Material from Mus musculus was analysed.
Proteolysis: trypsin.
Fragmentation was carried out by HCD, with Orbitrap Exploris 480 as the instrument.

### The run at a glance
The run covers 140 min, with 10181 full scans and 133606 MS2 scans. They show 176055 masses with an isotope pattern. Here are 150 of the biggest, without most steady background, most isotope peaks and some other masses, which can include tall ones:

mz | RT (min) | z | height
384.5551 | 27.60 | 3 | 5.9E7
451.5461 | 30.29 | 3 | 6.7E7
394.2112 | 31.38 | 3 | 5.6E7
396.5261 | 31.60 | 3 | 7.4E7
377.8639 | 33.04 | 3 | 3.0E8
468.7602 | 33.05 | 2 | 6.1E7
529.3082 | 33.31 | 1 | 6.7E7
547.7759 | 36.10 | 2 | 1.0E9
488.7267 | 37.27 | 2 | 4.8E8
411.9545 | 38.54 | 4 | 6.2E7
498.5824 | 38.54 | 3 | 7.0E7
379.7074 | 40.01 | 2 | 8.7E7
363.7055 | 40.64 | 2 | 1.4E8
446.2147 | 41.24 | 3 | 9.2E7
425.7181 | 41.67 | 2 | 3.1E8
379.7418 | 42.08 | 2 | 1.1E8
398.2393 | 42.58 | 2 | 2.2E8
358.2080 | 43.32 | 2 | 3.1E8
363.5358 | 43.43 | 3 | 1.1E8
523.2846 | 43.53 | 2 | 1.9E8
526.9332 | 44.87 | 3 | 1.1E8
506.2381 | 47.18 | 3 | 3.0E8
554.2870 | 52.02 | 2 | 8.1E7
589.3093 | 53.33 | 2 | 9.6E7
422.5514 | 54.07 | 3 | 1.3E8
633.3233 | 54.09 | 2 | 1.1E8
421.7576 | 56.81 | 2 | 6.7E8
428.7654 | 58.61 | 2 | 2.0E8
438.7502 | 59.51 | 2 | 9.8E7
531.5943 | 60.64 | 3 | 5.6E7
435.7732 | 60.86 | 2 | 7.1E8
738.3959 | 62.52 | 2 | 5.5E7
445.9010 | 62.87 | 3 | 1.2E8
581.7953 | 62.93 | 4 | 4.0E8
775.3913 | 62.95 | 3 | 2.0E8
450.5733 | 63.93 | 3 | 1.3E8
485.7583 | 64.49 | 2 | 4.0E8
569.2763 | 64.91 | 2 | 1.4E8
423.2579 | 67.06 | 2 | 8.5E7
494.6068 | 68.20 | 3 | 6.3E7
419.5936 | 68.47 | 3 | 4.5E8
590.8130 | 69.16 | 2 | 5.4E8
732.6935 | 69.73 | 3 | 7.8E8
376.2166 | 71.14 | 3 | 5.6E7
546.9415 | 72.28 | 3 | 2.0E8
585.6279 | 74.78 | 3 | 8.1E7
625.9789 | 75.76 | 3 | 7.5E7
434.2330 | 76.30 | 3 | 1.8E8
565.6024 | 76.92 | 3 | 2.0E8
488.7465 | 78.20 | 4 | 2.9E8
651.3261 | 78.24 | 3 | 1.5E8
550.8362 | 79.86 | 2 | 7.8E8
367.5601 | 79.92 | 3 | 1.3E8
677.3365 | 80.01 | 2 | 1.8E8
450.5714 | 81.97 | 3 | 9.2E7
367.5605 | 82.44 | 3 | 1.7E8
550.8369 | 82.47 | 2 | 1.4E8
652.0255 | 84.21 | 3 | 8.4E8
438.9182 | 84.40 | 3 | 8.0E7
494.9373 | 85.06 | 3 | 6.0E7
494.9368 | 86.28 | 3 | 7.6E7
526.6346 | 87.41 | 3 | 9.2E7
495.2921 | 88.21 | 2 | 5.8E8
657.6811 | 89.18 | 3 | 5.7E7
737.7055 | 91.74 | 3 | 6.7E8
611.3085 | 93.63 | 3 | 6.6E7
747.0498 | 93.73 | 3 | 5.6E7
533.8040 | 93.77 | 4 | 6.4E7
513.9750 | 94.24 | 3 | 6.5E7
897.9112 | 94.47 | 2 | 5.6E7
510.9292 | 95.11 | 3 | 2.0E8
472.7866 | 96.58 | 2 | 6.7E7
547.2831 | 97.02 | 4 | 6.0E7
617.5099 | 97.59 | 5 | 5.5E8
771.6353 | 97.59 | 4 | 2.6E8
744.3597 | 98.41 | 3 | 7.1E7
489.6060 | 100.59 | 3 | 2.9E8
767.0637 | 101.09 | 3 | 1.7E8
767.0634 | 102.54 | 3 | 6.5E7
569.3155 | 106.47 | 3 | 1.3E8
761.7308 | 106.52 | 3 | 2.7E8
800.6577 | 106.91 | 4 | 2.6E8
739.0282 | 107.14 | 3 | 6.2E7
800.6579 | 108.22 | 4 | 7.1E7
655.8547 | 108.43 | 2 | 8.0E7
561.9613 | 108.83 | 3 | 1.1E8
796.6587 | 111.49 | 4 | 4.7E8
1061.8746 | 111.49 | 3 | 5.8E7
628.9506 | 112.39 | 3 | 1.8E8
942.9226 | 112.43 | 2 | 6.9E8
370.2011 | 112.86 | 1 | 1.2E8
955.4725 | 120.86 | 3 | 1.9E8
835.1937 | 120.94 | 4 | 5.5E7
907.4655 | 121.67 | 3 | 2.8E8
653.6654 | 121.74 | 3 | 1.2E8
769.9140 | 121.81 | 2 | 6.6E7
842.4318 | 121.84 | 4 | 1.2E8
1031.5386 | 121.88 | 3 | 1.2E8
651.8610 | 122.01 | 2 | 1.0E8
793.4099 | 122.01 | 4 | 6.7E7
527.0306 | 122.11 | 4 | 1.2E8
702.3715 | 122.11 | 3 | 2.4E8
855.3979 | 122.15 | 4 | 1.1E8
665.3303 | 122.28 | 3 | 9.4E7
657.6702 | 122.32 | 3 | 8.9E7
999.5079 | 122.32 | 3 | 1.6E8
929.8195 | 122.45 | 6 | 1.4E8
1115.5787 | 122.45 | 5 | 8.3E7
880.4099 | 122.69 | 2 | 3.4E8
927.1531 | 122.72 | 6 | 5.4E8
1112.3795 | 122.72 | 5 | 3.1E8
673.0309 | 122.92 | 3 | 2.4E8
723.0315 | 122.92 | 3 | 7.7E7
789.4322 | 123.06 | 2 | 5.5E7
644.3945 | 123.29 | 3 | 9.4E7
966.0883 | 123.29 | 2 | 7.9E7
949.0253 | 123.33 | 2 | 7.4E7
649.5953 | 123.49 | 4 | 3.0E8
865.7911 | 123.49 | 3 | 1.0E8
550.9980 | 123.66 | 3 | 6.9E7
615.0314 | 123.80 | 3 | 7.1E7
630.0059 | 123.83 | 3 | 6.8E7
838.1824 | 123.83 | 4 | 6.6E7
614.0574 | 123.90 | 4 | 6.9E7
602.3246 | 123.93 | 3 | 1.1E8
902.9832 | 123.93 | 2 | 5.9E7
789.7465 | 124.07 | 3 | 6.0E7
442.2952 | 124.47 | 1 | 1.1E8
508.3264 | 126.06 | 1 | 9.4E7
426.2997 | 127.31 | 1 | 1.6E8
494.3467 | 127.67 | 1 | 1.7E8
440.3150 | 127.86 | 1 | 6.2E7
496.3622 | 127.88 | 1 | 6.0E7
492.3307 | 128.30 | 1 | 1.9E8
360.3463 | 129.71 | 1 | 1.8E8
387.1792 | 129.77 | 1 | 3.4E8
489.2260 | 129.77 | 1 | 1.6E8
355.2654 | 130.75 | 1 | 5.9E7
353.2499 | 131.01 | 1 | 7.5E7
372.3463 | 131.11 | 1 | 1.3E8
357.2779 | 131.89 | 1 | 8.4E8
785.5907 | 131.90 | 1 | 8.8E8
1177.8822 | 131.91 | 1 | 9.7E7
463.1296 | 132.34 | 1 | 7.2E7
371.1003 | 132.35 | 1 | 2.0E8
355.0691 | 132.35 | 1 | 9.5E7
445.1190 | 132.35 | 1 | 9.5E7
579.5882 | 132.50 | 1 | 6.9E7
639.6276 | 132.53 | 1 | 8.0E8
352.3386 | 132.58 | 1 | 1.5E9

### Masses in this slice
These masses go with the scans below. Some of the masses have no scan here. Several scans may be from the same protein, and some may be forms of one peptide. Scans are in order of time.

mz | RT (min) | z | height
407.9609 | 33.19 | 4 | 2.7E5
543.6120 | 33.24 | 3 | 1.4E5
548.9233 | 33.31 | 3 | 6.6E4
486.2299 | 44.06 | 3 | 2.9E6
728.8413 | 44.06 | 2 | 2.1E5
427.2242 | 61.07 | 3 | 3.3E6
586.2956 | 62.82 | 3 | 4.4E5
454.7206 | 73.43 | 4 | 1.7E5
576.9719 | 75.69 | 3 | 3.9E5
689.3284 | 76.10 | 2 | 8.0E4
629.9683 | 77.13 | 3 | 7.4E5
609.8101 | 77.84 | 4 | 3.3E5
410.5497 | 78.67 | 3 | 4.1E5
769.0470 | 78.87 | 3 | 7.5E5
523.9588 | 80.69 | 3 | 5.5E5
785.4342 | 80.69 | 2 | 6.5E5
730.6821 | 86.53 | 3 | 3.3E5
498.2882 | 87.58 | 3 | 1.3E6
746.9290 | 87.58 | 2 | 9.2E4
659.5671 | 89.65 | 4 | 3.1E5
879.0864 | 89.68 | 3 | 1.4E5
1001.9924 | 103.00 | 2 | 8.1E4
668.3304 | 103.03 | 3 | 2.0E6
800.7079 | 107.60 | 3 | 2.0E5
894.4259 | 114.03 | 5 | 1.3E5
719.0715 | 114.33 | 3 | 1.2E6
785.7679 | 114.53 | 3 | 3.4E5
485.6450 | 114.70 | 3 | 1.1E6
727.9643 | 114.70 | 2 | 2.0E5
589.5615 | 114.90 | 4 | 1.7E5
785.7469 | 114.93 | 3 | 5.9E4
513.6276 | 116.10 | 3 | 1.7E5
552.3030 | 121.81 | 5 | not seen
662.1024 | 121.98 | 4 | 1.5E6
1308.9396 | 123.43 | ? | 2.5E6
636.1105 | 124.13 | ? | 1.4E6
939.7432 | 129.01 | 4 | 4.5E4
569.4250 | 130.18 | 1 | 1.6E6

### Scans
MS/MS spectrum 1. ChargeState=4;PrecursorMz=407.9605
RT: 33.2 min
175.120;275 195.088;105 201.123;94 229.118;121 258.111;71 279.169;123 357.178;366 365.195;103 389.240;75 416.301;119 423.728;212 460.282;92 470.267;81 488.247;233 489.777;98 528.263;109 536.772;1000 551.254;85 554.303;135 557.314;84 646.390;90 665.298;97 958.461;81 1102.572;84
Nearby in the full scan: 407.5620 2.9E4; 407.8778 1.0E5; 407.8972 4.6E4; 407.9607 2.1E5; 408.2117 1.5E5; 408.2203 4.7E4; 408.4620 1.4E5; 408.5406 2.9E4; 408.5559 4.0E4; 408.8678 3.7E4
First choice: VEQLSPEEEEKRR, probability 99%
From: Protein c-Fos (Fos, P01101)
Explained peaks:
175.120;275[y1] 195.088;105[unknown] 201.123;94[a2] 229.118;121[b2] 258.111;71[internal EQ] 279.169;123[unknown] 357.178;366[b3] 365.195;103[unknown] 389.240;75[unknown] 416.301;119[unknown] 423.728;212[y6++] 460.282;92[unknown] 470.267;81[b4] 488.247;233[y7++] 489.777;98[unknown] 528.263;109[y8-NH3++] 536.772;1000[y8++] 551.254;85[unknown] 554.303;135[unknown] 557.314;84[unknown] 646.390;90[unknown] 665.298;97[unknown] 958.461;81[y7-NH3] 1102.572;84[unknown]

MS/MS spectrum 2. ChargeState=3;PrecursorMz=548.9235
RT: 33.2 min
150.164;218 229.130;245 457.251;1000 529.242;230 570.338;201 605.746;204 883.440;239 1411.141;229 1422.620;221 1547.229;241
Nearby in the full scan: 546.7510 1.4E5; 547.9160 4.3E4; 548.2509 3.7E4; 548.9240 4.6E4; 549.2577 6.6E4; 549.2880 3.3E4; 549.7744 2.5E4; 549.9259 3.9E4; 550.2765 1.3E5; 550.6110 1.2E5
First choice: REDQTNSDELPGQR, probability 60%; or anything else, probability 40%
From: Surfeit locus protein 2 (Surf2, P09926), if the peptide is right
Explained peaks:
150.164;218[unknown] 229.130;245[y4++] 457.251;1000[y4] 529.242;230[b4] 570.338;201[y5] 605.746;204[unknown] 883.440;239[y8-H2O] 1411.141;229[unknown] 1422.620;221[unknown] 1547.229;241[unknown]

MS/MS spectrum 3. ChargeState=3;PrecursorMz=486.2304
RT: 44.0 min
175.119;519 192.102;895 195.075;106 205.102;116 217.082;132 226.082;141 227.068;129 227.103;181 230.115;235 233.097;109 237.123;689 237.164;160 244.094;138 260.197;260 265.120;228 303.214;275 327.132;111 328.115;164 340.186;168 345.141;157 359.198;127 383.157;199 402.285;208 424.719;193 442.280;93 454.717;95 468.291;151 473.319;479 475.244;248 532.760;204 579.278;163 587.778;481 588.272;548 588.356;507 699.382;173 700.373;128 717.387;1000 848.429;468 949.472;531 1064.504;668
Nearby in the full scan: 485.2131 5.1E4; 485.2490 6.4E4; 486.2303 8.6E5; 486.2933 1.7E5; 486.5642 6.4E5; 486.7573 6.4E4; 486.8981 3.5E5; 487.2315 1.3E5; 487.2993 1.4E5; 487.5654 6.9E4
First choice: YTQDTMEDAVKR, probability 99%
From: von Willebrand factor A domain-containing protein 5A (Vwa5a, Q99KC8)
Explained peaks:
175.119;519[y1] 192.102;895[unknown] 195.075;106[unknown] 205.102;116[internal TM-CO] 217.082;132[internal DT] 226.082;141[unknown] 227.068;129[unknown] 227.103;181[unknown] 230.115;235[internal TQ] 233.097;109[internal TM] 237.123;689[a2] 237.164;160[y4++] 244.094;138[internal QD] 260.197;260[unknown] 265.120;228[b2] 303.214;275[y2] 327.132;111[internal TQD-H2O] 328.115;164[unknown] 340.186;168[unknown] 345.141;157[internal TQD] 359.198;127[y6++] 383.157;199[unknown] 402.285;208[y3] 424.719;193[y7++] 442.280;93[unknown] 454.717;95[unknown] 468.291;151[unknown] 473.319;479[y4] 475.244;248[y8++] 532.760;204[y9++] 579.278;163[unknown] 587.778;481[y10-H2O++] 588.272;548[y10-NH3++] 588.356;507[y5] 699.382;173[y6-H2O] 700.373;128[y6-NH3] 717.387;1000[y6] 848.429;468[y7] 949.472;531[y8] 1064.504;668[y9]

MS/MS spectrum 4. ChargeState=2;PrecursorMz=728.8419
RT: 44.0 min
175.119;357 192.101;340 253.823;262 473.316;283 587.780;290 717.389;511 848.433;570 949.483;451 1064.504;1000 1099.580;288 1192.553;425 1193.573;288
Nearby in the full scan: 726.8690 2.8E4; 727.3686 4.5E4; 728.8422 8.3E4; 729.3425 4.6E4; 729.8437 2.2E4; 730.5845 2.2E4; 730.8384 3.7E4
The same neutral mass as scan 3, in a different charge state and at about the same time. Recurring here: scan 3's y1, y4, y6, y7, y8 and y9.
First choice: YTQDTMEDAVKR, probability 99%
From: von Willebrand factor A domain-containing protein 5A (Vwa5a, Q99KC8)
Explained peaks:
175.119;357[y1] 192.101;340[unknown] 253.823;262[unknown] 473.316;283[y4] 587.780;290[y10-H2O++] 717.389;511[y6] 848.433;570[y7] 949.483;451[y8] 1064.504;1000[y9] 1099.580;288[unknown] 1192.553;425[y10] 1193.573;288[unknown]

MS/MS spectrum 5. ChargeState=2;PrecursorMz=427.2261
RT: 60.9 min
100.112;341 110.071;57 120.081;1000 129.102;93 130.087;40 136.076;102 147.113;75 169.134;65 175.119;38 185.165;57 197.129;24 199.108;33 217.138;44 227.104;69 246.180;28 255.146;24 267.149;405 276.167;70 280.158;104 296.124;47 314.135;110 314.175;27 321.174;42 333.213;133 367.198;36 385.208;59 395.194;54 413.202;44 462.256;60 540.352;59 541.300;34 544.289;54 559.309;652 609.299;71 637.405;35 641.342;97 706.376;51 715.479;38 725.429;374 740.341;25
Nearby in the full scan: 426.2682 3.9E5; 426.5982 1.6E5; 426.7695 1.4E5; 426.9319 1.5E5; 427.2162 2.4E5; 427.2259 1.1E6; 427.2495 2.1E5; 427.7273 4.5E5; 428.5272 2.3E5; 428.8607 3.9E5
First choice: FFPESVK, probability 99%
From: von Willebrand factor A domain-containing protein 5A (Vwa5a, Q99KC8)
Explained peaks:
100.112;341[unknown] 110.071;57[unknown] 120.081;1000[immonium F] 129.102;93[y1-H2O] 130.087;40[y1-NH3] 136.076;102[unknown] 147.113;75[y1] 169.134;65[unknown] 175.119;38[unknown] 185.165;57[unknown] 197.129;24[unknown] 199.108;33[internal PE-CO] 217.138;44[unknown] 227.104;69[internal PE] 246.180;28[y2] 255.146;24[unknown] 267.149;405[a2] 276.167;70[unknown] 280.158;104[y5++] 296.124;47[internal PES-H2O] 314.135;110[internal PES] 314.175;27[unknown] 321.174;42[unknown] 333.213;133[y3] 367.198;36[unknown] 385.208;59[unknown] 395.194;54[unknown] 413.202;44[internal PESV] 462.256;60[y4] 540.352;59[unknown] 541.300;34[y5-H2O] 544.289;54[unknown] 559.309;652[y5] 609.299;71[unknown] 637.405;35[unknown] 641.342;97[unknown] 706.376;51[y6] 715.479;38[unknown] 725.429;374[unknown] 740.341;25[unknown]

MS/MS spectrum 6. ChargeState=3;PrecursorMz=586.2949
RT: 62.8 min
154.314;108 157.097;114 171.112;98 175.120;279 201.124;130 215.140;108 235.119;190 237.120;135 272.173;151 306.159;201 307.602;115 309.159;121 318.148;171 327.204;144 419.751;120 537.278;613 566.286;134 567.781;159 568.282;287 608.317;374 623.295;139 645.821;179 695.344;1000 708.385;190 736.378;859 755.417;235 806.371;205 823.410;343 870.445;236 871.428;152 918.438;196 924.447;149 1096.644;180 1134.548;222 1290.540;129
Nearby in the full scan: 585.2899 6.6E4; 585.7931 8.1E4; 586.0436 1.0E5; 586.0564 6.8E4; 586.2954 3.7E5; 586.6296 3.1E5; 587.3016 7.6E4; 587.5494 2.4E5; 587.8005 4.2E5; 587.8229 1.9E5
First choice: APHPYGLPTQSAGAYAR, probability 99%
From: Protein c-Fos (Fos, P01101)
Explained peaks:
154.314;108[unknown] 157.097;114[unknown] 171.112;98[internal GL] 175.120;279[y1] 201.124;130[unknown] 215.140;108[unknown] 235.119;190[internal PH] 237.120;135[unknown] 272.173;151[unknown] 306.159;201[b3] 307.602;115[unknown] 309.159;121[unknown] 318.148;171[internal PYG] 327.204;144[unknown] 419.751;120[unknown] 537.278;613[y5] 566.286;134[b11-H2O++] 567.781;159[unknown] 568.282;287[unknown] 608.317;374[y6] 623.295;139[b6] 645.821;179[unknown] 695.344;1000[y7] 708.385;190[a7] 736.378;859[b7] 755.417;235[unknown] 806.371;205[y8-NH3] 823.410;343[y8] 870.445;236[unknown] 871.428;152[unknown] 918.438;196[unknown] 924.447;149[y9] 1096.644;180[unknown] 1134.548;222[unknown] 1290.540;129[unknown]

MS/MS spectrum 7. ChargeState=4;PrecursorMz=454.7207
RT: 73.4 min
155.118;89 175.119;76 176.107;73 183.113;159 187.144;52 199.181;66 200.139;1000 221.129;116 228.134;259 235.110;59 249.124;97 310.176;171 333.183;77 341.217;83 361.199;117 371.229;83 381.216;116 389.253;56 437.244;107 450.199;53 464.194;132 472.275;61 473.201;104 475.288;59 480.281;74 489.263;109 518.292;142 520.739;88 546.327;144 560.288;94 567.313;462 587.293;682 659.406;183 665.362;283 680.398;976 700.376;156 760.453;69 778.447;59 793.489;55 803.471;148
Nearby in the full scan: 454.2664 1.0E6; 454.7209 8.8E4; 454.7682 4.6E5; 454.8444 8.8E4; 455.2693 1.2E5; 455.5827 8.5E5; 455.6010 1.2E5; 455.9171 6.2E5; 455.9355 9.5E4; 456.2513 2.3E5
First choice: EFMDRHEIPTAQWR, probability 90%
From: Trifunctional purine biosynthetic protein adenosine-3 (Gart, Q64737)
Explained peaks:
155.118;89[unknown] 175.119;76[y1] 176.107;73[unknown] 183.113;159[unknown] 187.144;52[unknown] 199.181;66[unknown] 200.139;1000[unknown] 221.129;116[unknown] 228.134;259[unknown] 235.110;59[unknown] 249.124;97[a2] 310.176;171[unknown] 333.183;77[unknown] 341.217;83[unknown] 361.199;117[y2] 371.229;83[unknown] 381.216;116[unknown] 389.253;56[unknown] 437.244;107[unknown] 450.199;53[unknown] 464.194;132[b7-H2O++] 472.275;61[unknown] 473.201;104[b7++] 475.288;59[unknown] 480.281;74[unknown] 489.263;109[y3] 518.292;142[unknown] 520.739;88[b8-H2O++] 546.327;144[unknown] 560.288;94[y4] 567.313;462[unknown] 587.293;682[unknown] 659.406;183[unknown] 665.362;283[unknown] 680.398;976[unknown] 700.376;156[unknown] 760.453;69[unknown] 778.447;59[unknown] 793.489;55[unknown] 803.471;148[unknown]

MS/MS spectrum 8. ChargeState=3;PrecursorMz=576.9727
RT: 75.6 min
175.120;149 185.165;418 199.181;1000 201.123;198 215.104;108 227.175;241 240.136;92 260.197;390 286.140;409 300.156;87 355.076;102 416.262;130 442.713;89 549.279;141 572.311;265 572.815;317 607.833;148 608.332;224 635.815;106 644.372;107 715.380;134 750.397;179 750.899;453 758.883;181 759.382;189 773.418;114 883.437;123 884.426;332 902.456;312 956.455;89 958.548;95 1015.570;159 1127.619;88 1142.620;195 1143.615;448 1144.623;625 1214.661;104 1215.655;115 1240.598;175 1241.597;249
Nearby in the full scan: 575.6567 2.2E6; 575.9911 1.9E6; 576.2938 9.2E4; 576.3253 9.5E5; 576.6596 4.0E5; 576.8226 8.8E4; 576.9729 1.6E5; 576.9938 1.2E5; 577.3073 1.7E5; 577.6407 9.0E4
First choice: LVDIEEKEELDLQR, probability 90%
From: Ras GTPase-activating protein 4 (Rasa4, Q6PFQ7)
Explained peaks:
175.120;149[y1] 185.165;418[a2] 199.181;1000[unknown] 201.123;198[unknown] 215.104;108[unknown] 227.175;241[unknown] 240.136;92[unknown] 260.197;390[unknown] 286.140;409[unknown] 300.156;87[unknown] 355.076;102[unknown] 416.262;130[y3] 442.713;89[unknown] 549.279;141[unknown] 572.311;265[unknown] 572.815;317[unknown] 607.833;148[unknown] 608.332;224[unknown] 635.815;106[y10-H2O++] 644.372;107[y5] 715.380;134[unknown] 750.397;179[unknown] 750.899;453[unknown] 758.883;181[y12++] 759.382;189[y12++ iso1] 773.418;114[y6] 883.437;123[unknown] 884.426;332[unknown] 902.456;312[y7] 956.455;89[unknown] 958.548;95[unknown] 1015.570;159[unknown] 1127.619;88[unknown] 1142.620;195[unknown] 1143.615;448[unknown] 1144.623;625[unknown] 1214.661;104[unknown] 1215.655;115[unknown] 1240.598;175[unknown] 1241.597;249[unknown]

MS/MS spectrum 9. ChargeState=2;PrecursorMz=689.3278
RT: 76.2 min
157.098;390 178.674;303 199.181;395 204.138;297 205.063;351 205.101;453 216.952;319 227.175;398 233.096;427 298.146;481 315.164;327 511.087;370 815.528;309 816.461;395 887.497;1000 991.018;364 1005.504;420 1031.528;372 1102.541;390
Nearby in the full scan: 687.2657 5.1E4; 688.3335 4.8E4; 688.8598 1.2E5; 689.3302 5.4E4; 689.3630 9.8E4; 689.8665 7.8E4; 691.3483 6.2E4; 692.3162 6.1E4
First choice: GM[+15.9949]APAPTDDLFAR, probability 90%
From: Signal-induced proliferation-associated protein 1 (Sipa1, P46062)
Explained peaks:
157.098;390[unknown] 178.674;303[unknown] 199.181;395[unknown] 204.138;297[unknown] 205.063;351[b2] 205.101;453[unknown] 216.952;319[unknown] 227.175;398[unknown] 233.096;427[unknown] 298.146;481[unknown] 315.164;327[unknown] 511.087;370[unknown] 815.528;309[unknown] 816.461;395[unknown] 887.497;1000[unknown] 991.018;364[unknown] 1005.504;420[y9] 1031.528;372[unknown] 1102.541;390[y10]

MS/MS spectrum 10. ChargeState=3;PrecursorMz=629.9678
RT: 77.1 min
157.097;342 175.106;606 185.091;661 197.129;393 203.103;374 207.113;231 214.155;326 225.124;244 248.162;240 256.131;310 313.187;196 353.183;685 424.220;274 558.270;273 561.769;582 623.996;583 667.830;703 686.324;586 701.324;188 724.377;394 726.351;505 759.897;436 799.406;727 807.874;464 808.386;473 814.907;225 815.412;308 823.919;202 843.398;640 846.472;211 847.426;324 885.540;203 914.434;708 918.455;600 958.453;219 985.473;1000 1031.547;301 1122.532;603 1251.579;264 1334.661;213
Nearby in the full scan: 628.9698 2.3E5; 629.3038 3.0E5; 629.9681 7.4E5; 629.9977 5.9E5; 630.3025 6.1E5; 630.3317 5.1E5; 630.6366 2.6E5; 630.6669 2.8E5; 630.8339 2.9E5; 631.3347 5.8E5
First choice: TTAYSLEHADLGAGYYR, probability 99%
From: a variant or close relative of Signal-induced proliferation-associated protein 1 (Sipa1, P46062)
Explained peaks:
157.097;342[unknown] 175.106;606[a2] 185.091;661[b2-H2O] 197.129;393[unknown] 203.103;374[b2] 207.113;231[unknown] 214.155;326[unknown] 225.124;244[unknown] 248.162;240[unknown] 256.131;310[b3-H2O] 313.187;196[unknown] 353.183;685[unknown] 424.220;274[unknown] 558.270;273[y4] 561.769;582[y10++] 623.996;583[unknown] 667.830;703[unknown] 686.324;586[y6] 701.324;188[unknown] 724.377;394[unknown] 726.351;505[y13++] 759.897;436[unknown] 799.406;727[y7] 807.874;464[y14++] 808.386;473[unknown] 814.907;225[unknown] 815.412;308[unknown] 823.919;202[unknown] 843.398;640[y15++] 846.472;211[unknown] 847.426;324[unknown] 885.540;203[unknown] 914.434;708[y8] 918.455;600[unknown] 958.453;219[unknown] 985.473;1000[y9] 1031.547;301[unknown] 1122.532;603[y10] 1251.579;264[y11] 1334.661;213[unknown]

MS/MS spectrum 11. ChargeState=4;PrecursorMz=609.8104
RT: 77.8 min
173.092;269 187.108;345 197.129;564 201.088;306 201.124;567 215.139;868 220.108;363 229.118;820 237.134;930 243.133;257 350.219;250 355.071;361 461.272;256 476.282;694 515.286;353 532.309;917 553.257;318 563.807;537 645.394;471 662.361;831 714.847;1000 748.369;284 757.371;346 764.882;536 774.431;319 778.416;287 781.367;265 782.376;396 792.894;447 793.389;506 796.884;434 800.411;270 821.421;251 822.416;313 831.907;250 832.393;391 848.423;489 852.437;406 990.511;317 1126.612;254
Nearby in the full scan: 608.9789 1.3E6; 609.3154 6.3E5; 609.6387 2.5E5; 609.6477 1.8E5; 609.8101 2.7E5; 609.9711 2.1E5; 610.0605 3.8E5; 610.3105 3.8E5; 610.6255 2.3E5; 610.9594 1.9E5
First choice: VHLDIQVGEHANDYAEIAAKDK, probability 90%
From: Transmembrane emp24 domain-containing protein 9 (Tmed9, Q99KF1)
Explained peaks:
173.092;269[unknown] 187.108;345[y3-NH3++] 197.129;564[unknown] 201.088;306[unknown] 201.124;567[unknown] 215.139;868[unknown] 220.108;363[unknown] 229.118;820[unknown] 237.134;930[b2] 243.133;257[unknown] 350.219;250[b3] 355.071;361[unknown] 461.272;256[y4] 476.282;694[unknown] 515.286;353[y5-NH3] 532.309;917[y5] 553.257;318[unknown] 563.807;537[unknown] 645.394;471[y6] 662.361;831[unknown] 714.847;1000[b13++] 748.369;284[unknown] 757.371;346[unknown] 764.882;536[unknown] 774.431;319[y7] 778.416;287[unknown] 781.367;265[unknown] 782.376;396[unknown] 792.894;447[unknown] 793.389;506[unknown] 796.884;434[unknown] 800.411;270[unknown] 821.421;251[unknown] 822.416;313[unknown] 831.907;250[unknown] 832.393;391[unknown] 848.423;489[unknown] 852.437;406[unknown] 990.511;317[unknown] 1126.612;254[unknown]

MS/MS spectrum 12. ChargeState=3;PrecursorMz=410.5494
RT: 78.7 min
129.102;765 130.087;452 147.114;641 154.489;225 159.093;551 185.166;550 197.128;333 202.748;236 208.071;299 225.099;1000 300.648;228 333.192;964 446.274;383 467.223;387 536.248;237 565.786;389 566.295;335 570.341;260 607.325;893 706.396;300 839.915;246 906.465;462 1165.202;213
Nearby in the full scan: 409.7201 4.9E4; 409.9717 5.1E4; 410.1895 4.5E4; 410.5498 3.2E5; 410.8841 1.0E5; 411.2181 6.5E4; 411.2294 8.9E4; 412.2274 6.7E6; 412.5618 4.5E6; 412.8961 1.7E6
First choice: VSHLESMLWK, probability 99%
From: Signal-induced proliferation-associated protein 1 (Sipa1, P46062)
Explained peaks:
129.102;765[y1-H2O] 130.087;452[y1-NH3] 147.114;641[y1] 154.489;225[unknown] 159.093;551[immonium W] 185.166;550[unknown] 197.128;333[unknown] 202.748;236[unknown] 208.071;299[unknown] 225.099;1000[internal SH] 300.648;228[unknown] 333.192;964[y2] 446.274;383[y3] 467.223;387[internal SHLE] 536.248;237[unknown] 565.786;389[y9++] 566.295;335[b5] 570.341;260[unknown] 607.325;893[unknown] 706.396;300[unknown] 839.915;246[unknown] 906.465;462[y7] 1165.202;213[unknown]

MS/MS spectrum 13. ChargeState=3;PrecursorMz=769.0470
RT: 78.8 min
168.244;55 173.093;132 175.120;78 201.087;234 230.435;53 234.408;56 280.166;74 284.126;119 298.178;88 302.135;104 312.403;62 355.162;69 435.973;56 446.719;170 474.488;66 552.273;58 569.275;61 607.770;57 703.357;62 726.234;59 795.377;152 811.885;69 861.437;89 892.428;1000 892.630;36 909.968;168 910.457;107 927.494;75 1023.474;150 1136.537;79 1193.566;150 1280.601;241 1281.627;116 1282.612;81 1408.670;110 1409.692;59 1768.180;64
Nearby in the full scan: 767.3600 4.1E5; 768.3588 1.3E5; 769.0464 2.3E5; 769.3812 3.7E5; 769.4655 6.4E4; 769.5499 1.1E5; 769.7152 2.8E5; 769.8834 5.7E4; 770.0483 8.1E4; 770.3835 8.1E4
First choice: AETANPVTLQSGLMPPEHQER, probability 99%
From: Membrane-spanning 4-domains, subfamily A, member 4A (Ms4a4a, A0A087WRT7)
Explained peaks:
168.244;55[unknown] 173.093;132[a2] 175.120;78[y1] 201.087;234[b2] 230.435;53[unknown] 234.408;56[unknown] 280.166;74[internal PVT-H2O] 284.126;119[b3-H2O] 298.178;88[internal PVT] 302.135;104[b3] 312.403;62[unknown] 355.162;69[b4-H2O] 435.973;56[unknown] 446.719;170[y7++] 474.488;66[unknown] 552.273;58[unknown] 569.275;61[y4] 607.770;57[unknown] 703.357;62[unknown] 726.234;59[unknown] 795.377;152[y6] 811.885;69[unknown] 861.437;89[y15++] 892.428;1000[y7] 892.630;36[unknown] 909.968;168[y16++] 910.457;107[unknown] 927.494;75[unknown] 1023.474;150[y8] 1136.537;79[y9] 1193.566;150[y10] 1280.601;241[y11] 1281.627;116[unknown] 1282.612;81[unknown] 1408.670;110[y12] 1409.692;59[unknown] 1768.180;64[unknown]

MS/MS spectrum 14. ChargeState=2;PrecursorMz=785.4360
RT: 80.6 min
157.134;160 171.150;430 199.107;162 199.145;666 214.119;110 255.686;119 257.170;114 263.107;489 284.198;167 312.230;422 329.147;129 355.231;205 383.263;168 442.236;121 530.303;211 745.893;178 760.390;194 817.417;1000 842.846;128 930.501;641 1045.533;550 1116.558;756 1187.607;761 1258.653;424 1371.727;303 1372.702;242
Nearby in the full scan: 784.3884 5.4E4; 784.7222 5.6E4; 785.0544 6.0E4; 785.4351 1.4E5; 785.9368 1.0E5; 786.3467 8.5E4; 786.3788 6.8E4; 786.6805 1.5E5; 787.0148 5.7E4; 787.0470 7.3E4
First choice: VVLAAADLGTEAGVQR, probability 99%
From: Sepiapterin reductase (Spr, Q64105)
Explained peaks:
157.134;160[unknown] 171.150;430[a2] 199.107;162[unknown] 199.145;666[b2] 214.119;110[internal AAA] 255.686;119[unknown] 257.170;114[unknown] 263.107;489[unknown] 284.198;167[internal VLA] 312.230;422[b3] 329.147;129[internal AAAD] 355.231;205[unknown] 383.263;168[b4] 442.236;121[y4-NH3] 530.303;211[y5] 745.893;178[unknown] 760.390;194[y7] 817.417;1000[y8] 842.846;128[unknown] 930.501;641[y9] 1045.533;550[y10] 1116.558;756[y11] 1187.607;761[y12] 1258.653;424[y13] 1371.727;303[y14] 1372.702;242[unknown]

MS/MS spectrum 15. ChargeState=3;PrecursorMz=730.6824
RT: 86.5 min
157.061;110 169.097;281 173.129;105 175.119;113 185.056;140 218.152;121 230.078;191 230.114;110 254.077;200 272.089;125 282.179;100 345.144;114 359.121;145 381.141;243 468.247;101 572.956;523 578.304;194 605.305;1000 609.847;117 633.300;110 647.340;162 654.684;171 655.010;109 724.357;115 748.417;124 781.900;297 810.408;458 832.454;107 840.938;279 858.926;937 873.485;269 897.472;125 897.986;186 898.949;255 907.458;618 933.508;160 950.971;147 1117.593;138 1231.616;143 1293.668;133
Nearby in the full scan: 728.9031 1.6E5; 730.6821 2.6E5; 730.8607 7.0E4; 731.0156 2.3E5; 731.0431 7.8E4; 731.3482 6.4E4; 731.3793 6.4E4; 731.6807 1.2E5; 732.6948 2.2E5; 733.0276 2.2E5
First choice: DSSSPPGPGDLTEERTEFLR, probability 90%
From: Signal-induced proliferation-associated protein 1 (Sipa1, P46062)
Explained peaks:
157.061;110[unknown] 169.097;281[unknown] 173.129;105[unknown] 175.119;113[y1] 185.056;140[b2-H2O] 218.152;121[unknown] 230.078;191[unknown] 230.114;110[unknown] 254.077;200[unknown] 272.089;125[b3-H2O] 282.179;100[unknown] 345.144;114[unknown] 359.121;145[b4-H2O] 381.141;243[unknown] 468.247;101[unknown] 572.956;523[unknown] 578.304;194[unknown] 605.305;1000[unknown] 609.847;117[unknown] 633.300;110[unknown] 647.340;162[y10++] 654.684;171[unknown] 655.010;109[unknown] 724.357;115[y12-H2O++] 748.417;124[unknown] 781.900;297[y13++] 810.408;458[y14++] 832.454;107[unknown] 840.938;279[unknown] 858.926;937[y15++] 873.485;269[unknown] 897.472;125[unknown] 897.986;186[unknown] 898.949;255[y16-NH3++] 907.458;618[y16++] 933.508;160[unknown] 950.971;147[y17++] 1117.593;138[unknown] 1231.616;143[unknown] 1293.668;133[y10]

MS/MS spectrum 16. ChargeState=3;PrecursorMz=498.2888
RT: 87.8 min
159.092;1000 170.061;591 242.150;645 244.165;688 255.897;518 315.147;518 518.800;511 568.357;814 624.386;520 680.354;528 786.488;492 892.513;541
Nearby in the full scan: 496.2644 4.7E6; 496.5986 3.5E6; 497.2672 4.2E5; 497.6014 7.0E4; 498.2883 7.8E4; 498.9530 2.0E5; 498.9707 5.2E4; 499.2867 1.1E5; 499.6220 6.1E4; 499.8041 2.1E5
First choice: IQPQALQIQTQPK, probability 90%
From: CDKN1A interacting zinc finger protein 1 (Ciz1, Q8VEH2)
Explained peaks:
159.092;1000[unknown] 170.061;591[unknown] 242.150;645[b2] 244.165;688[y2] 255.897;518[unknown] 315.147;518[unknown] 518.800;511[unknown] 568.357;814[unknown] 624.386;520[unknown] 680.354;528[unknown] 786.488;492[unknown] 892.513;541[b8]

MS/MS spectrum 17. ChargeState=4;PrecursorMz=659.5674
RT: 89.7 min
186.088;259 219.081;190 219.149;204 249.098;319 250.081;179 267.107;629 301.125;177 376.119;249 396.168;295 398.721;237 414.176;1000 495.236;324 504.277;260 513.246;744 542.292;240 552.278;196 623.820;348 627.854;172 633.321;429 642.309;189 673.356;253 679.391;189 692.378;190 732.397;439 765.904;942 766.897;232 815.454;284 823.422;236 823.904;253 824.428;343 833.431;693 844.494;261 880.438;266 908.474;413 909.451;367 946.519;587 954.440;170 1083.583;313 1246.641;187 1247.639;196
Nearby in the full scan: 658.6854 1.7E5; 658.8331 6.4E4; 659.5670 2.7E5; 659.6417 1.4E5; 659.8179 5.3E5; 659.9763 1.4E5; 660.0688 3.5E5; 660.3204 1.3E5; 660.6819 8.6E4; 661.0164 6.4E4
First choice: EHFVFTDNDGQVYHLTVEGNSVK, probability 99%
From: WD repeat-containing protein 11 (Wdr11, Q8K1X1)
Explained peaks:
186.088;259[internal GQ] 219.081;190[unknown] 219.149;204[unknown] 249.098;319[b2-H2O] 250.081;179[unknown] 267.107;629[b2] 301.125;177[unknown] 376.119;249[unknown] 396.168;295[b3-H2O] 398.721;237[unknown] 414.176;1000[b3] 495.236;324[b4-H2O] 504.277;260[y5] 513.246;744[b4] 542.292;240[y10++] 552.278;196[unknown] 623.820;348[y11++] 627.854;172[unknown] 633.321;429[y6] 642.309;189[b5-H2O] 673.356;253[y12++] 679.391;189[unknown] 692.378;190[unknown] 732.397;439[y7] 765.904;942[y14++] 766.897;232[unknown] 815.454;284[unknown] 823.422;236[y15++] 823.904;253[unknown] 824.428;343[unknown] 833.431;693[y8] 844.494;261[unknown] 880.438;266[y16++] 908.474;413[unknown] 909.451;367[unknown] 946.519;587[y9] 954.440;170[unknown] 1083.583;313[y10] 1246.641;187[y11] 1247.639;196[y11 iso1]

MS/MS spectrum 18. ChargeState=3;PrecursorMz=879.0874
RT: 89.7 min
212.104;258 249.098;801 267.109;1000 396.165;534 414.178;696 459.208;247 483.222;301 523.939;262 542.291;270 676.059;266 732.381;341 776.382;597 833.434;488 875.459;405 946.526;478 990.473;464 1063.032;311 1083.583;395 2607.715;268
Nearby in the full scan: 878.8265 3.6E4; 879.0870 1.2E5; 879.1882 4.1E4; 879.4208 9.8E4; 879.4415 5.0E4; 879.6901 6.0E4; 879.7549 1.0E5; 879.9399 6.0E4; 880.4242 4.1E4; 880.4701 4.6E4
Same neutral mass as scan 17, at another charge and at about the same time. Recurring here: that scan's b2, b3, y7, y8, y9, y10 and y10++.
First choice: EHFVFTDNDGQVYHLTVEGNSVK, probability 90%
From: WD repeat-containing protein 11 (Wdr11, Q8K1X1)
Explained peaks:
212.104;258[unknown] 249.098;801[b2-H2O] 267.109;1000[b2] 396.165;534[b3-H2O] 414.178;696[b3] 459.208;247[unknown] 483.222;301[unknown] 523.939;262[unknown] 542.291;270[y10++] 676.059;266[unknown] 732.381;341[y7] 776.382;597[unknown] 833.434;488[y8] 875.459;405[unknown] 946.526;478[y9] 990.473;464[unknown] 1063.032;311[unknown] 1083.583;395[y10] 2607.715;268[unknown]

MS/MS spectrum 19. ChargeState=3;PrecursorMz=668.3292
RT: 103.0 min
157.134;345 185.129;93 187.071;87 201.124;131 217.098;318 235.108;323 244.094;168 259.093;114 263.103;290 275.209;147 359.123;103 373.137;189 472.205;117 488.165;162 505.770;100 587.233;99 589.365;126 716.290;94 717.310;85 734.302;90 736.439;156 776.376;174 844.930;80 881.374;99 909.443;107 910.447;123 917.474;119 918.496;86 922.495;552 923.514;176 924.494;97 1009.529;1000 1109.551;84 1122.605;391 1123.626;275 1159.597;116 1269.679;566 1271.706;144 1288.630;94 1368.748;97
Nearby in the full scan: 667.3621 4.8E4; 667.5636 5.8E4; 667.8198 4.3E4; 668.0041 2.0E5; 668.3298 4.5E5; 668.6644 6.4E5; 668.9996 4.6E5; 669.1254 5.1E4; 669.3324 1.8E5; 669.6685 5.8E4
First choice: FDGGEEVFLSGEFNSLKK, probability 99%
From: 2,4-dienoyl-CoA reductase [(3E)-enoyl-CoA-producing], mitochondrial (Decr1, Q9CQ62)
Explained peaks:
157.134;345[unknown] 185.129;93[unknown] 187.071;87[internal GE] 201.124;131[internal LS] 217.098;318[unknown] 235.108;323[a2] 244.094;168[internal GGE] 259.093;114[internal EE] 263.103;290[b2] 275.209;147[y2] 359.123;103[unknown] 373.137;189[internal GGEE] 472.205;117[unknown] 488.165;162[unknown] 505.770;100[unknown] 587.233;99[unknown] 589.365;126[y5] 716.290;94[b7-H2O] 717.310;85[unknown] 734.302;90[b7] 736.439;156[y6] 776.376;174[unknown] 844.930;80[unknown] 881.374;99[b8] 909.443;107[unknown] 910.447;123[unknown] 917.474;119[unknown] 918.496;86[unknown] 922.495;552[y8] 923.514;176[unknown] 924.494;97[unknown] 1009.529;1000[y9] 1109.551;84[unknown] 1122.605;391[y10] 1123.626;275[unknown] 1159.597;116[unknown] 1269.679;566[y11] 1271.706;144[unknown] 1288.630;94[unknown] 1368.748;97[y12]

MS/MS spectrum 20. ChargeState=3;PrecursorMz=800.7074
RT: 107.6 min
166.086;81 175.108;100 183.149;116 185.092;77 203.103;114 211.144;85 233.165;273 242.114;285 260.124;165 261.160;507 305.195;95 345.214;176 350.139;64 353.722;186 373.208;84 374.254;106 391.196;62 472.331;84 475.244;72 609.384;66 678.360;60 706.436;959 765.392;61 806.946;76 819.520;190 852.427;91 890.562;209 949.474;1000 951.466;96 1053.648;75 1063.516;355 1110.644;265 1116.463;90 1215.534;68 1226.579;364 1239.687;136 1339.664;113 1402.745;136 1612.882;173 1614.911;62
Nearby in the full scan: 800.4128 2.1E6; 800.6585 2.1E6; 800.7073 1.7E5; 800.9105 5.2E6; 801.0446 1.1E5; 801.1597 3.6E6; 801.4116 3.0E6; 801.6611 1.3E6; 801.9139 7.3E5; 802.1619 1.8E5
First choice: AEPFDDFLFPASSRPSGSETSR, probability 60%; or anything else, probability 40%
From: Protein c-Fos (Fos, P01101), if the peptide is right
Explained peaks:
166.086;81[unknown] 175.108;100[unknown] 183.149;116[unknown] 185.092;77[unknown] 203.103;114[unknown] 211.144;85[unknown] 233.165;273[unknown] 242.114;285[unknown] 260.124;165[unknown] 261.160;507[unknown] 305.195;95[unknown] 345.214;176[unknown] 350.139;64[unknown] 353.722;186[unknown] 373.208;84[unknown] 374.254;106[unknown] 391.196;62[unknown] 472.331;84[unknown] 475.244;72[unknown] 609.384;66[unknown] 678.360;60[unknown] 706.436;959[unknown] 765.392;61[unknown] 806.946;76[unknown] 819.520;190[unknown] 852.427;91[unknown] 890.562;209[unknown] 949.474;1000[unknown] 951.466;96[unknown] 1053.648;75[unknown] 1063.516;355[y10] 1110.644;265[unknown] 1116.463;90[unknown] 1215.534;68[unknown] 1226.579;364[unknown] 1239.687;136[unknown] 1339.664;113[unknown] 1402.745;136[unknown] 1612.882;173[unknown] 1614.911;62[unknown]
Looks chimeric with: TTGIVM[+15.9949]DSGDGVTHTVPIYEGYALPHAILR [z=4] - 203.103 is b2; 260.124 is b3; 373.208 is b4; 609.384 is y5; 706.436 is y6; 819.520 is y7; 890.562 is y8; 1110.644 is y10; 1239.687 is y11; 1402.745 is y12; 1612.882 is y14

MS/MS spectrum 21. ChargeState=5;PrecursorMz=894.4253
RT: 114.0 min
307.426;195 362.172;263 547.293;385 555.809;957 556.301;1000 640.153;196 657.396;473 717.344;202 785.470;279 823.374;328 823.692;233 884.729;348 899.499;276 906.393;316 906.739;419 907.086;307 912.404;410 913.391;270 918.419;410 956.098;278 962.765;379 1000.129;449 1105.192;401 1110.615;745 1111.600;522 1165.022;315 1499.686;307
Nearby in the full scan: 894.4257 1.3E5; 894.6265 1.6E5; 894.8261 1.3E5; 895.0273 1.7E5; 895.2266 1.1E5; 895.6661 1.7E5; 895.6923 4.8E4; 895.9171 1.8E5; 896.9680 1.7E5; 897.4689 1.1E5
First choice: TDSTGTHSLYTTYQDHEIMFHVSTMLPYTPNNQQQLLR, probability 60%; or anything else, probability 40%
From: Signal-induced proliferation-associated protein 1 (Sipa1, P46062), if the peptide is right
Explained peaks:
307.426;195[unknown] 362.172;263[internal PYT] 547.293;385[y9-NH3++] 555.809;957[y9++] 556.301;1000[unknown] 640.153;196[unknown] 657.396;473[y5] 717.344;202[unknown] 785.470;279[y6] 823.374;328[unknown] 823.692;233[unknown] 884.729;348[b23+++] 899.499;276[y7] 906.393;316[unknown] 906.739;419[unknown] 907.086;307[unknown] 912.404;410[unknown] 913.391;270[unknown] 918.419;410[b24+++] 956.098;278[unknown] 962.765;379[unknown] 1000.129;449[unknown] 1105.192;401[unknown] 1110.615;745[y9] 1111.600;522[unknown] 1165.022;315[b20++] 1499.686;307[unknown]

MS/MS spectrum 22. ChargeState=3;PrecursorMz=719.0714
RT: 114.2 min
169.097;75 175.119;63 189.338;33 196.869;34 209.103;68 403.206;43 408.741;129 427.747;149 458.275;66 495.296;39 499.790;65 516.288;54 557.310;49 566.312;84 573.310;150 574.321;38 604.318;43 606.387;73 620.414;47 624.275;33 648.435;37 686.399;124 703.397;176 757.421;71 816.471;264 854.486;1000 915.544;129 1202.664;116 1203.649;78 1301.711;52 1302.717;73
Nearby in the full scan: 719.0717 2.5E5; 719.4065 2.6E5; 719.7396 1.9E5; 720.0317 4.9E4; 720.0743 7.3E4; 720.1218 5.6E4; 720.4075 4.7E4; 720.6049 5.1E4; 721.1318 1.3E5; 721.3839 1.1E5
First choice: AHPQGLVLVTDAVPALGLGNGR, probability 99%
From: N-acetylglucosamine-6-phosphate deacetylase (Amdhd2, Q8JZV7)
Explained peaks:
169.097;75[internal PA] 175.119;63[y1] 189.338;33[unknown] 196.869;34[unknown] 209.103;68[b2] 403.206;43[y4] 408.741;129[b8++] 427.747;149[y9++] 458.275;66[b9++] 495.296;39[internal PQGLV] 499.790;65[b10-H2O++] 516.288;54[y5] 557.310;49[b11-H2O++] 566.312;84[b11++] 573.310;150[y6] 574.321;38[unknown] 604.318;43[b6] 606.387;73[unknown] 620.414;47[unknown] 624.275;33[unknown] 648.435;37[unknown] 686.399;124[y7] 703.397;176[b7] 757.421;71[y8] 816.471;264[b8] 854.486;1000[y9] 915.544;129[b9] 1202.664;116[b12] 1203.649;78[unknown] 1301.711;52[b13] 1302.717;73[b13 iso1]

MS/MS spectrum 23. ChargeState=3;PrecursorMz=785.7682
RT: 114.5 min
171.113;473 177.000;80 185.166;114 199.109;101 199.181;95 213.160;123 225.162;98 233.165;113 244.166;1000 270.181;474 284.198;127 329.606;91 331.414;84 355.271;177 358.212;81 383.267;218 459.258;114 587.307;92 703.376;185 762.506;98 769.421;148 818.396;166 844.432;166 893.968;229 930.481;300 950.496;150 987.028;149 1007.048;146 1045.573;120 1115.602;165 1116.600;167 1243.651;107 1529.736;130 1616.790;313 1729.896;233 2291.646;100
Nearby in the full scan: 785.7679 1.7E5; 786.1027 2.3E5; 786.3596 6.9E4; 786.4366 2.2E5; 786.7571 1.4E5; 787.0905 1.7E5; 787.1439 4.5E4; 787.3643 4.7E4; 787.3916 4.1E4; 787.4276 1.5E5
First choice: VAVLISGTGSNLQALIDSTRDPK, probability 90%
From: Trifunctional purine biosynthetic protein adenosine-3 (Gart, Q64737)
Explained peaks:
171.113;473[b2] 177.000;80[unknown] 185.166;114[internal VL-CO] 199.109;101[unknown] 199.181;95[unknown] 213.160;123[internal VL] 225.162;98[unknown] 233.165;113[unknown] 244.166;1000[y2] 270.181;474[b3] 284.198;127[internal AVL] 329.606;91[unknown] 331.414;84[unknown] 355.271;177[a4] 358.212;81[unknown] 383.267;218[b4] 459.258;114[unknown] 587.307;92[unknown] 703.376;185[y6] 762.506;98[unknown] 769.421;148[unknown] 818.396;166[y7] 844.432;166[unknown] 893.968;229[unknown] 930.481;300[y18++] 950.496;150[unknown] 987.028;149[y19++] 1007.048;146[unknown] 1045.573;120[unknown] 1115.602;165[y10] 1116.600;167[y10 iso1] 1243.651;107[y11] 1529.736;130[unknown] 1616.790;313[unknown] 1729.896;233[unknown] 2291.646;100[unknown]

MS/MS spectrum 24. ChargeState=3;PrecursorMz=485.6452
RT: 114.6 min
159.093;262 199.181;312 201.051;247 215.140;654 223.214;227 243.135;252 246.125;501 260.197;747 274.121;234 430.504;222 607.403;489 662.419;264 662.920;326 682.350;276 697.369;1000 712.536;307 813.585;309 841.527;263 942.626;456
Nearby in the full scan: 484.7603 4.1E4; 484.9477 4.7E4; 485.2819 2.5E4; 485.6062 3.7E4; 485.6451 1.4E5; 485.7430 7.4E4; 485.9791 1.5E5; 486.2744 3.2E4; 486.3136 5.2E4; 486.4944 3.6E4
First choice: IEAAKETLLLLLK, probability 90%
From: von Willebrand factor A domain-containing protein 5A (Vwa5a, Q99KC8)
Explained peaks:
159.093;262[unknown] 199.181;312[unknown] 201.051;247[unknown] 215.140;654[a2] 223.214;227[unknown] 243.135;252[b2] 246.125;501[unknown] 260.197;747[y2] 274.121;234[unknown] 430.504;222[unknown] 607.403;489[unknown] 662.419;264[y12-H2O++] 662.920;326[y12-H2O++ iso1] 682.350;276[unknown] 697.369;1000[unknown] 712.536;307[y6] 813.585;309[y7] 841.527;263[unknown] 942.626;456[y8]

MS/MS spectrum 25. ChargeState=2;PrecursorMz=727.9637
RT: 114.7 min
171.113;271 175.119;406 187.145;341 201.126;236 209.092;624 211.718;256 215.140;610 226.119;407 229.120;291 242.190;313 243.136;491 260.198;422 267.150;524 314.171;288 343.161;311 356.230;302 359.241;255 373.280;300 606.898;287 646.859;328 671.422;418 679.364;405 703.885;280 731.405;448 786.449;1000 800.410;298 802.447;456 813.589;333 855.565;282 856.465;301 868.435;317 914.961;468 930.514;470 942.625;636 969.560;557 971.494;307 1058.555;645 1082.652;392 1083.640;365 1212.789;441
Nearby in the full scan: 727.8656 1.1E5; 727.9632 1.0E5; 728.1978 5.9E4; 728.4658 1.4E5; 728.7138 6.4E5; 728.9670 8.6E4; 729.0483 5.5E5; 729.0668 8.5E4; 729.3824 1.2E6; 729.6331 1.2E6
Same neutral mass as scan 24, at another charge and at about the same time. Recurring here: that scan's b2, y2, y7 and y8.
First choice: IEAAKETLLLLLK, probability 99%
From: von Willebrand factor A domain-containing protein 5A (Vwa5a, Q99KC8)
Explained peaks:
171.113;271[unknown] 175.119;406[unknown] 187.145;341[unknown] 201.126;236[unknown] 209.092;624[unknown] 211.718;256[unknown] 215.140;610[a2] 226.119;407[unknown] 229.120;291[unknown] 242.190;313[unknown] 243.136;491[b2] 260.198;422[y2] 267.150;524[unknown] 314.171;288[b3] 343.161;311[unknown] 356.230;302[unknown] 359.241;255[unknown] 373.280;300[y3] 606.898;287[y11++] 646.859;328[unknown] 671.422;418[y12++] 679.364;405[unknown] 703.885;280[unknown] 731.405;448[unknown] 786.449;1000[unknown] 800.410;298[unknown] 802.447;456[unknown] 813.589;333[y7] 855.565;282[unknown] 856.465;301[b8] 868.435;317[unknown] 914.961;468[unknown] 930.514;470[unknown] 942.625;636[y8] 969.560;557[b9] 971.494;307[unknown] 1058.555;645[unknown] 1082.652;392[b10] 1083.640;365[unknown] 1212.789;441[y11]
Looks chimeric with: NKLNDLEDALQQAKEDLAR [z=3] - 175.119 is y1; 356.230 is b3; 359.241 is y3; 731.405 is y6; 802.447 is y7; 1058.555 is y9

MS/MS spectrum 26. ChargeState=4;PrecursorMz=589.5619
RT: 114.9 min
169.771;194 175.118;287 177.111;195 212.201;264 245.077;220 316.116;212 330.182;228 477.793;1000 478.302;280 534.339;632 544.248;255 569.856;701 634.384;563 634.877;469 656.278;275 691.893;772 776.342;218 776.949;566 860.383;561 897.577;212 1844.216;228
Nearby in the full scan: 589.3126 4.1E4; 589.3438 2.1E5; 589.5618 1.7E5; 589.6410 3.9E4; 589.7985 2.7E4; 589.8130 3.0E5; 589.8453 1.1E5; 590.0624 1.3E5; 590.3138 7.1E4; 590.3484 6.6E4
First choice: EHQNFFGLDEALGPVAVSLRR, probability 99%
From: Signal-induced proliferation-associated protein 1 (Sipa1, P46062)
Explained peaks:
169.771;194[unknown] 175.118;287[y1] 177.111;195[unknown] 212.201;264[unknown] 245.077;220[internal DE] 316.116;212[internal DEA] 330.182;228[unknown] 477.793;1000[y9++] 478.302;280[unknown] 534.339;632[y10++] 544.248;255[unknown] 569.856;701[y11++] 634.384;563[y12++] 634.877;469[unknown] 656.278;275[b5] 691.893;772[y13++] 776.342;218[unknown] 776.949;566[y15++] 860.383;561[b7] 897.577;212[y8] 1844.216;228[unknown]

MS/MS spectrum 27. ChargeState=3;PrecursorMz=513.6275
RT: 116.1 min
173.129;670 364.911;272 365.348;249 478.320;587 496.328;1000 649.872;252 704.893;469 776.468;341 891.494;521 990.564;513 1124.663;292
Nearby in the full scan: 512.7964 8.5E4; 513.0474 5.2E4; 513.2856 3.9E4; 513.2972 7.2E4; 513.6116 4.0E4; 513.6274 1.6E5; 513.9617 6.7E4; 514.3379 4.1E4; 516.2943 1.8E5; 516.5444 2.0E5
First choice: IQGLHVDIEFLVR, probability 90%
From: Signal transducer and activator of transcription 2 (Stat2, Q9WVL2)
Explained peaks:
173.129;670[unknown] 364.911;272[unknown] 365.348;249[unknown] 478.320;587[unknown] 496.328;1000[unknown] 649.872;252[unknown] 704.893;469[y12-NH3++] 776.468;341[y6] 891.494;521[y7] 990.564;513[y8] 1124.663;292[unknown]

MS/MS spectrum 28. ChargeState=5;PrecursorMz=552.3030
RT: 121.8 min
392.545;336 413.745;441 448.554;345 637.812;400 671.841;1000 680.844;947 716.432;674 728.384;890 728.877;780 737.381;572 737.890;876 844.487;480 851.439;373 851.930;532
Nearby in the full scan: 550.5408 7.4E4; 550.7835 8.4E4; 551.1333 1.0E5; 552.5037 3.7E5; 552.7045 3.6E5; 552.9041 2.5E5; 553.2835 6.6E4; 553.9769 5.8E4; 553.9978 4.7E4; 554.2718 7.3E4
First choice: KAVAWLHDHAGSSIPMLVQAANSLLK, probability 60%; or anything else, probability 40%
From: von Willebrand factor A domain-containing protein 5A (Vwa5a, Q99KC8), if the peptide is right
Explained peaks:
392.545;336[unknown] 413.745;441[y8-H2O++] 448.554;345[unknown] 637.812;400[unknown] 671.841;1000[b13-H2O++] 680.844;947[b13++] 716.432;674[y7] 728.384;890[b14-H2O++] 728.877;780[b14-NH3++] 737.381;572[b14++] 737.890;876[unknown] 844.487;480[y8] 851.439;373[b16++] 851.930;532[unknown]

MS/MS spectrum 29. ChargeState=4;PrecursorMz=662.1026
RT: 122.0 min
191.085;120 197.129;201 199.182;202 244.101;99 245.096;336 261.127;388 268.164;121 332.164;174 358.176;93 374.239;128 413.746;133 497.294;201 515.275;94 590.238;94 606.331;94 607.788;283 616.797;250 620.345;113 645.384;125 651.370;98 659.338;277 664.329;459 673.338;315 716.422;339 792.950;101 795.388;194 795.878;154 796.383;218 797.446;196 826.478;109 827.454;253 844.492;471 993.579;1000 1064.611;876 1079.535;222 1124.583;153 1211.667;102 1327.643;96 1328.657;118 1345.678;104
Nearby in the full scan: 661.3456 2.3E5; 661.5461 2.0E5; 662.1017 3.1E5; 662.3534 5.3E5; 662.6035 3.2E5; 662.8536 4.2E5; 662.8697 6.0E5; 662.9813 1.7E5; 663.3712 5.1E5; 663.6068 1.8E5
First choice: AVAWLHDHAGSSIPM[+15.9949]LVQAANSLLK, probability 90%
From: von Willebrand factor A domain-containing protein 5A (Vwa5a, Q99KC8)
Explained peaks:
191.085;120[unknown] 197.129;201[unknown] 199.182;202[unknown] 244.101;99[unknown] 245.096;336[unknown] 261.127;388[unknown] 268.164;121[unknown] 332.164;174[unknown] 358.176;93[unknown] 374.239;128[unknown] 413.746;133[y8-H2O++] 497.294;201[unknown] 515.275;94[unknown] 590.238;94[unknown] 606.331;94[unknown] 607.788;283[b12-H2O++] 616.797;250[b12++] 620.345;113[unknown] 645.384;125[y6] 651.370;98[unknown] 659.338;277[unknown] 664.329;459[b13-H2O++] 673.338;315[b13++] 716.422;339[y7] 792.950;101[unknown] 795.388;194[b15++] 795.878;154[unknown] 796.383;218[unknown] 797.446;196[unknown] 826.478;109[y8-H2O] 827.454;253[y8-NH3] 844.492;471[y8] 993.579;1000[unknown] 1064.611;876[unknown] 1079.535;222[unknown] 1124.583;153[unknown] 1211.667;102[unknown] 1327.643;96[b13-H2O] 1328.657;118[b13-H2O iso1] 1345.678;104[b13]
Looks chimeric with: IM[+15.9949]APVYFILGGK [z=2] - 261.127 is b2; 332.164 is b3; 374.239 is y4; 993.579 is y9; 1064.611 is y10

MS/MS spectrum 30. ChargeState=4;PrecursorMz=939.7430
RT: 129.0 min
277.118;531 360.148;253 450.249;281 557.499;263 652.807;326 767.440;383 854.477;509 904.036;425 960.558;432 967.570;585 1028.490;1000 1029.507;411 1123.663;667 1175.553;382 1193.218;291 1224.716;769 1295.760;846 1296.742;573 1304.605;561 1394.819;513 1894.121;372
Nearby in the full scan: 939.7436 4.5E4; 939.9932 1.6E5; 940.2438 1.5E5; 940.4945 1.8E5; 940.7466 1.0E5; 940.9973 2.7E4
First choice: DLQEDKEAVFEVSDTMIAVLQVATGVISTLQIHR, probability 90%
From: Argininosuccinate lyase (Asl, Q91YI0)
Explained peaks:
277.118;531[internal FE] 360.148;253[unknown] 450.249;281[unknown] 557.499;263[unknown] 652.807;326[b11++] 767.440;383[unknown] 854.477;509[y7] 904.036;425[unknown] 960.558;432[unknown] 967.570;585[y8] 1028.490;1000[b9] 1029.507;411[unknown] 1123.663;667[y10] 1175.553;382[b10] 1193.218;291[unknown] 1224.716;769[y11] 1295.760;846[y12] 1296.742;573[unknown] 1304.605;561[b11] 1394.819;513[y13] 1894.121;372[unknown]

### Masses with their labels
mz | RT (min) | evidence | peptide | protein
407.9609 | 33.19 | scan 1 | VEQLSPEEEEKRR | Fos
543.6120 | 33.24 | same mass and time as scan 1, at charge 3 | VEQLSPEEEEKRR | Fos
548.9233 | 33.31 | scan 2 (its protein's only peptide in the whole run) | REDQTNSDELPGQR (uncertain) | Surf2, if the peptide is right (rests on one peptide)
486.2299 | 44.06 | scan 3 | YTQDTMEDAVKR | Vwa5a
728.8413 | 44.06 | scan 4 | YTQDTMEDAVKR | Vwa5a
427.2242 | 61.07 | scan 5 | FFPESVK | Vwa5a
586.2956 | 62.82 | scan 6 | APHPYGLPTQSAGAYAR | Fos
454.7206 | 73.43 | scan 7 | EFMDRHEIPTAQWR | Gart
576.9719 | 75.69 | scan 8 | LVDIEEKEELDLQR | Rasa4
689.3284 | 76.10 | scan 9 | GM[+15.9949]APAPTDDLFAR | Sipa1
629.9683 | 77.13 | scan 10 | TTAYSLEHADLGAGYYR | a variant or close relative of Sipa1
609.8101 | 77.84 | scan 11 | VHLDIQVGEHANDYAEIAAKDK | Tmed9
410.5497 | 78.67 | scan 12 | VSHLESMLWK | Sipa1
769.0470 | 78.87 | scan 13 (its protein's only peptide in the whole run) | AETANPVTLQSGLMPPEHQER | Ms4a4a (rests on one peptide)
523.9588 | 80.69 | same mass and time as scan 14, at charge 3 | VVLAAADLGTEAGVQR | Spr
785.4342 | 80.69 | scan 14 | VVLAAADLGTEAGVQR | Spr
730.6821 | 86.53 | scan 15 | DSSSPPGPGDLTEERTEFLR | Sipa1
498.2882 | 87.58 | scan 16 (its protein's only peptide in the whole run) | IQPQALQIQTQPK | Ciz1 (rests on one peptide)
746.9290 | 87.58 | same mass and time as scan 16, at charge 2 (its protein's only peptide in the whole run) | IQPQALQIQTQPK | Ciz1 (rests on one peptide)
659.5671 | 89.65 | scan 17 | EHFVFTDNDGQVYHLTVEGNSVK | Wdr11
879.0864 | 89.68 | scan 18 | EHFVFTDNDGQVYHLTVEGNSVK | Wdr11
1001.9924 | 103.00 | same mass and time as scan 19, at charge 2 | FDGGEEVFLSGEFNSLKK | Decr1
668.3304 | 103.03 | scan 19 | FDGGEEVFLSGEFNSLKK | Decr1
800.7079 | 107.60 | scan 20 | AEPFDDFLFPASSRPSGSETSR (uncertain) | Fos, if the peptide is right
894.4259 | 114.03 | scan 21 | TDSTGTHSLYTTYQDHEIMFHVSTMLPYTPNNQQQLLR (uncertain) | Sipa1, if the peptide is right
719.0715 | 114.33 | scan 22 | AHPQGLVLVTDAVPALGLGNGR | Amdhd2
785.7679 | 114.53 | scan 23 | VAVLISGTGSNLQALIDSTRDPK | Gart
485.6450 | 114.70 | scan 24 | IEAAKETLLLLLK | Vwa5a
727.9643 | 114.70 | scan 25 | IEAAKETLLLLLK | Vwa5a
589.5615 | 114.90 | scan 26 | EHQNFFGLDEALGPVAVSLRR | Sipa1
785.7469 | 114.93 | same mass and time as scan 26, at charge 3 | EHQNFFGLDEALGPVAVSLRR | Sipa1
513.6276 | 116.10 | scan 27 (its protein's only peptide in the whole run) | IQGLHVDIEFLVR | Stat2 (rests on one peptide)
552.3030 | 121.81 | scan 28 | KAVAWLHDHAGSSIPMLVQAANSLLK (uncertain) | Vwa5a, if the peptide is right
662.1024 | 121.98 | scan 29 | AVAWLHDHAGSSIPM[+15.9949]LVQAANSLLK | Vwa5a
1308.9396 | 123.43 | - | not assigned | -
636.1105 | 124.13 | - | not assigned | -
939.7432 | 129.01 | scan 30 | DLQEDKEAVFEVSDTMIAVLQVATGVISTLQIHR | Asl
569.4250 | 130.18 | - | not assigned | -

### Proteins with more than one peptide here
- Scans 1 and 6: 2 peptides of Protein c-Fos (Fos, P01101). These scans cover residues 92-108 and 129-141 of its 380 residues. Scan 20 may belong here too.
- Scans 3, 4, 5, 24, 25 and 29: 4 peptides of von Willebrand factor A domain-containing protein 5A (Vwa5a, Q99KC8). These scans cover residues 306-318, 338-356 and 759-783 of its 793 residues. Scan 28 may belong here too.
- Scans 7 and 23: 2 peptides of Trifunctional purine biosynthetic protein adenosine-3 (Gart, Q64737). These scans cover residues 112-125 and 810-832 of its 1010 residues.
- Scans 9, 10, 12, 15 and 26: 5 peptides of Signal-induced proliferation-associated protein 1 (Sipa1, P46062) or of its close relatives. Scan 21 may belong here too.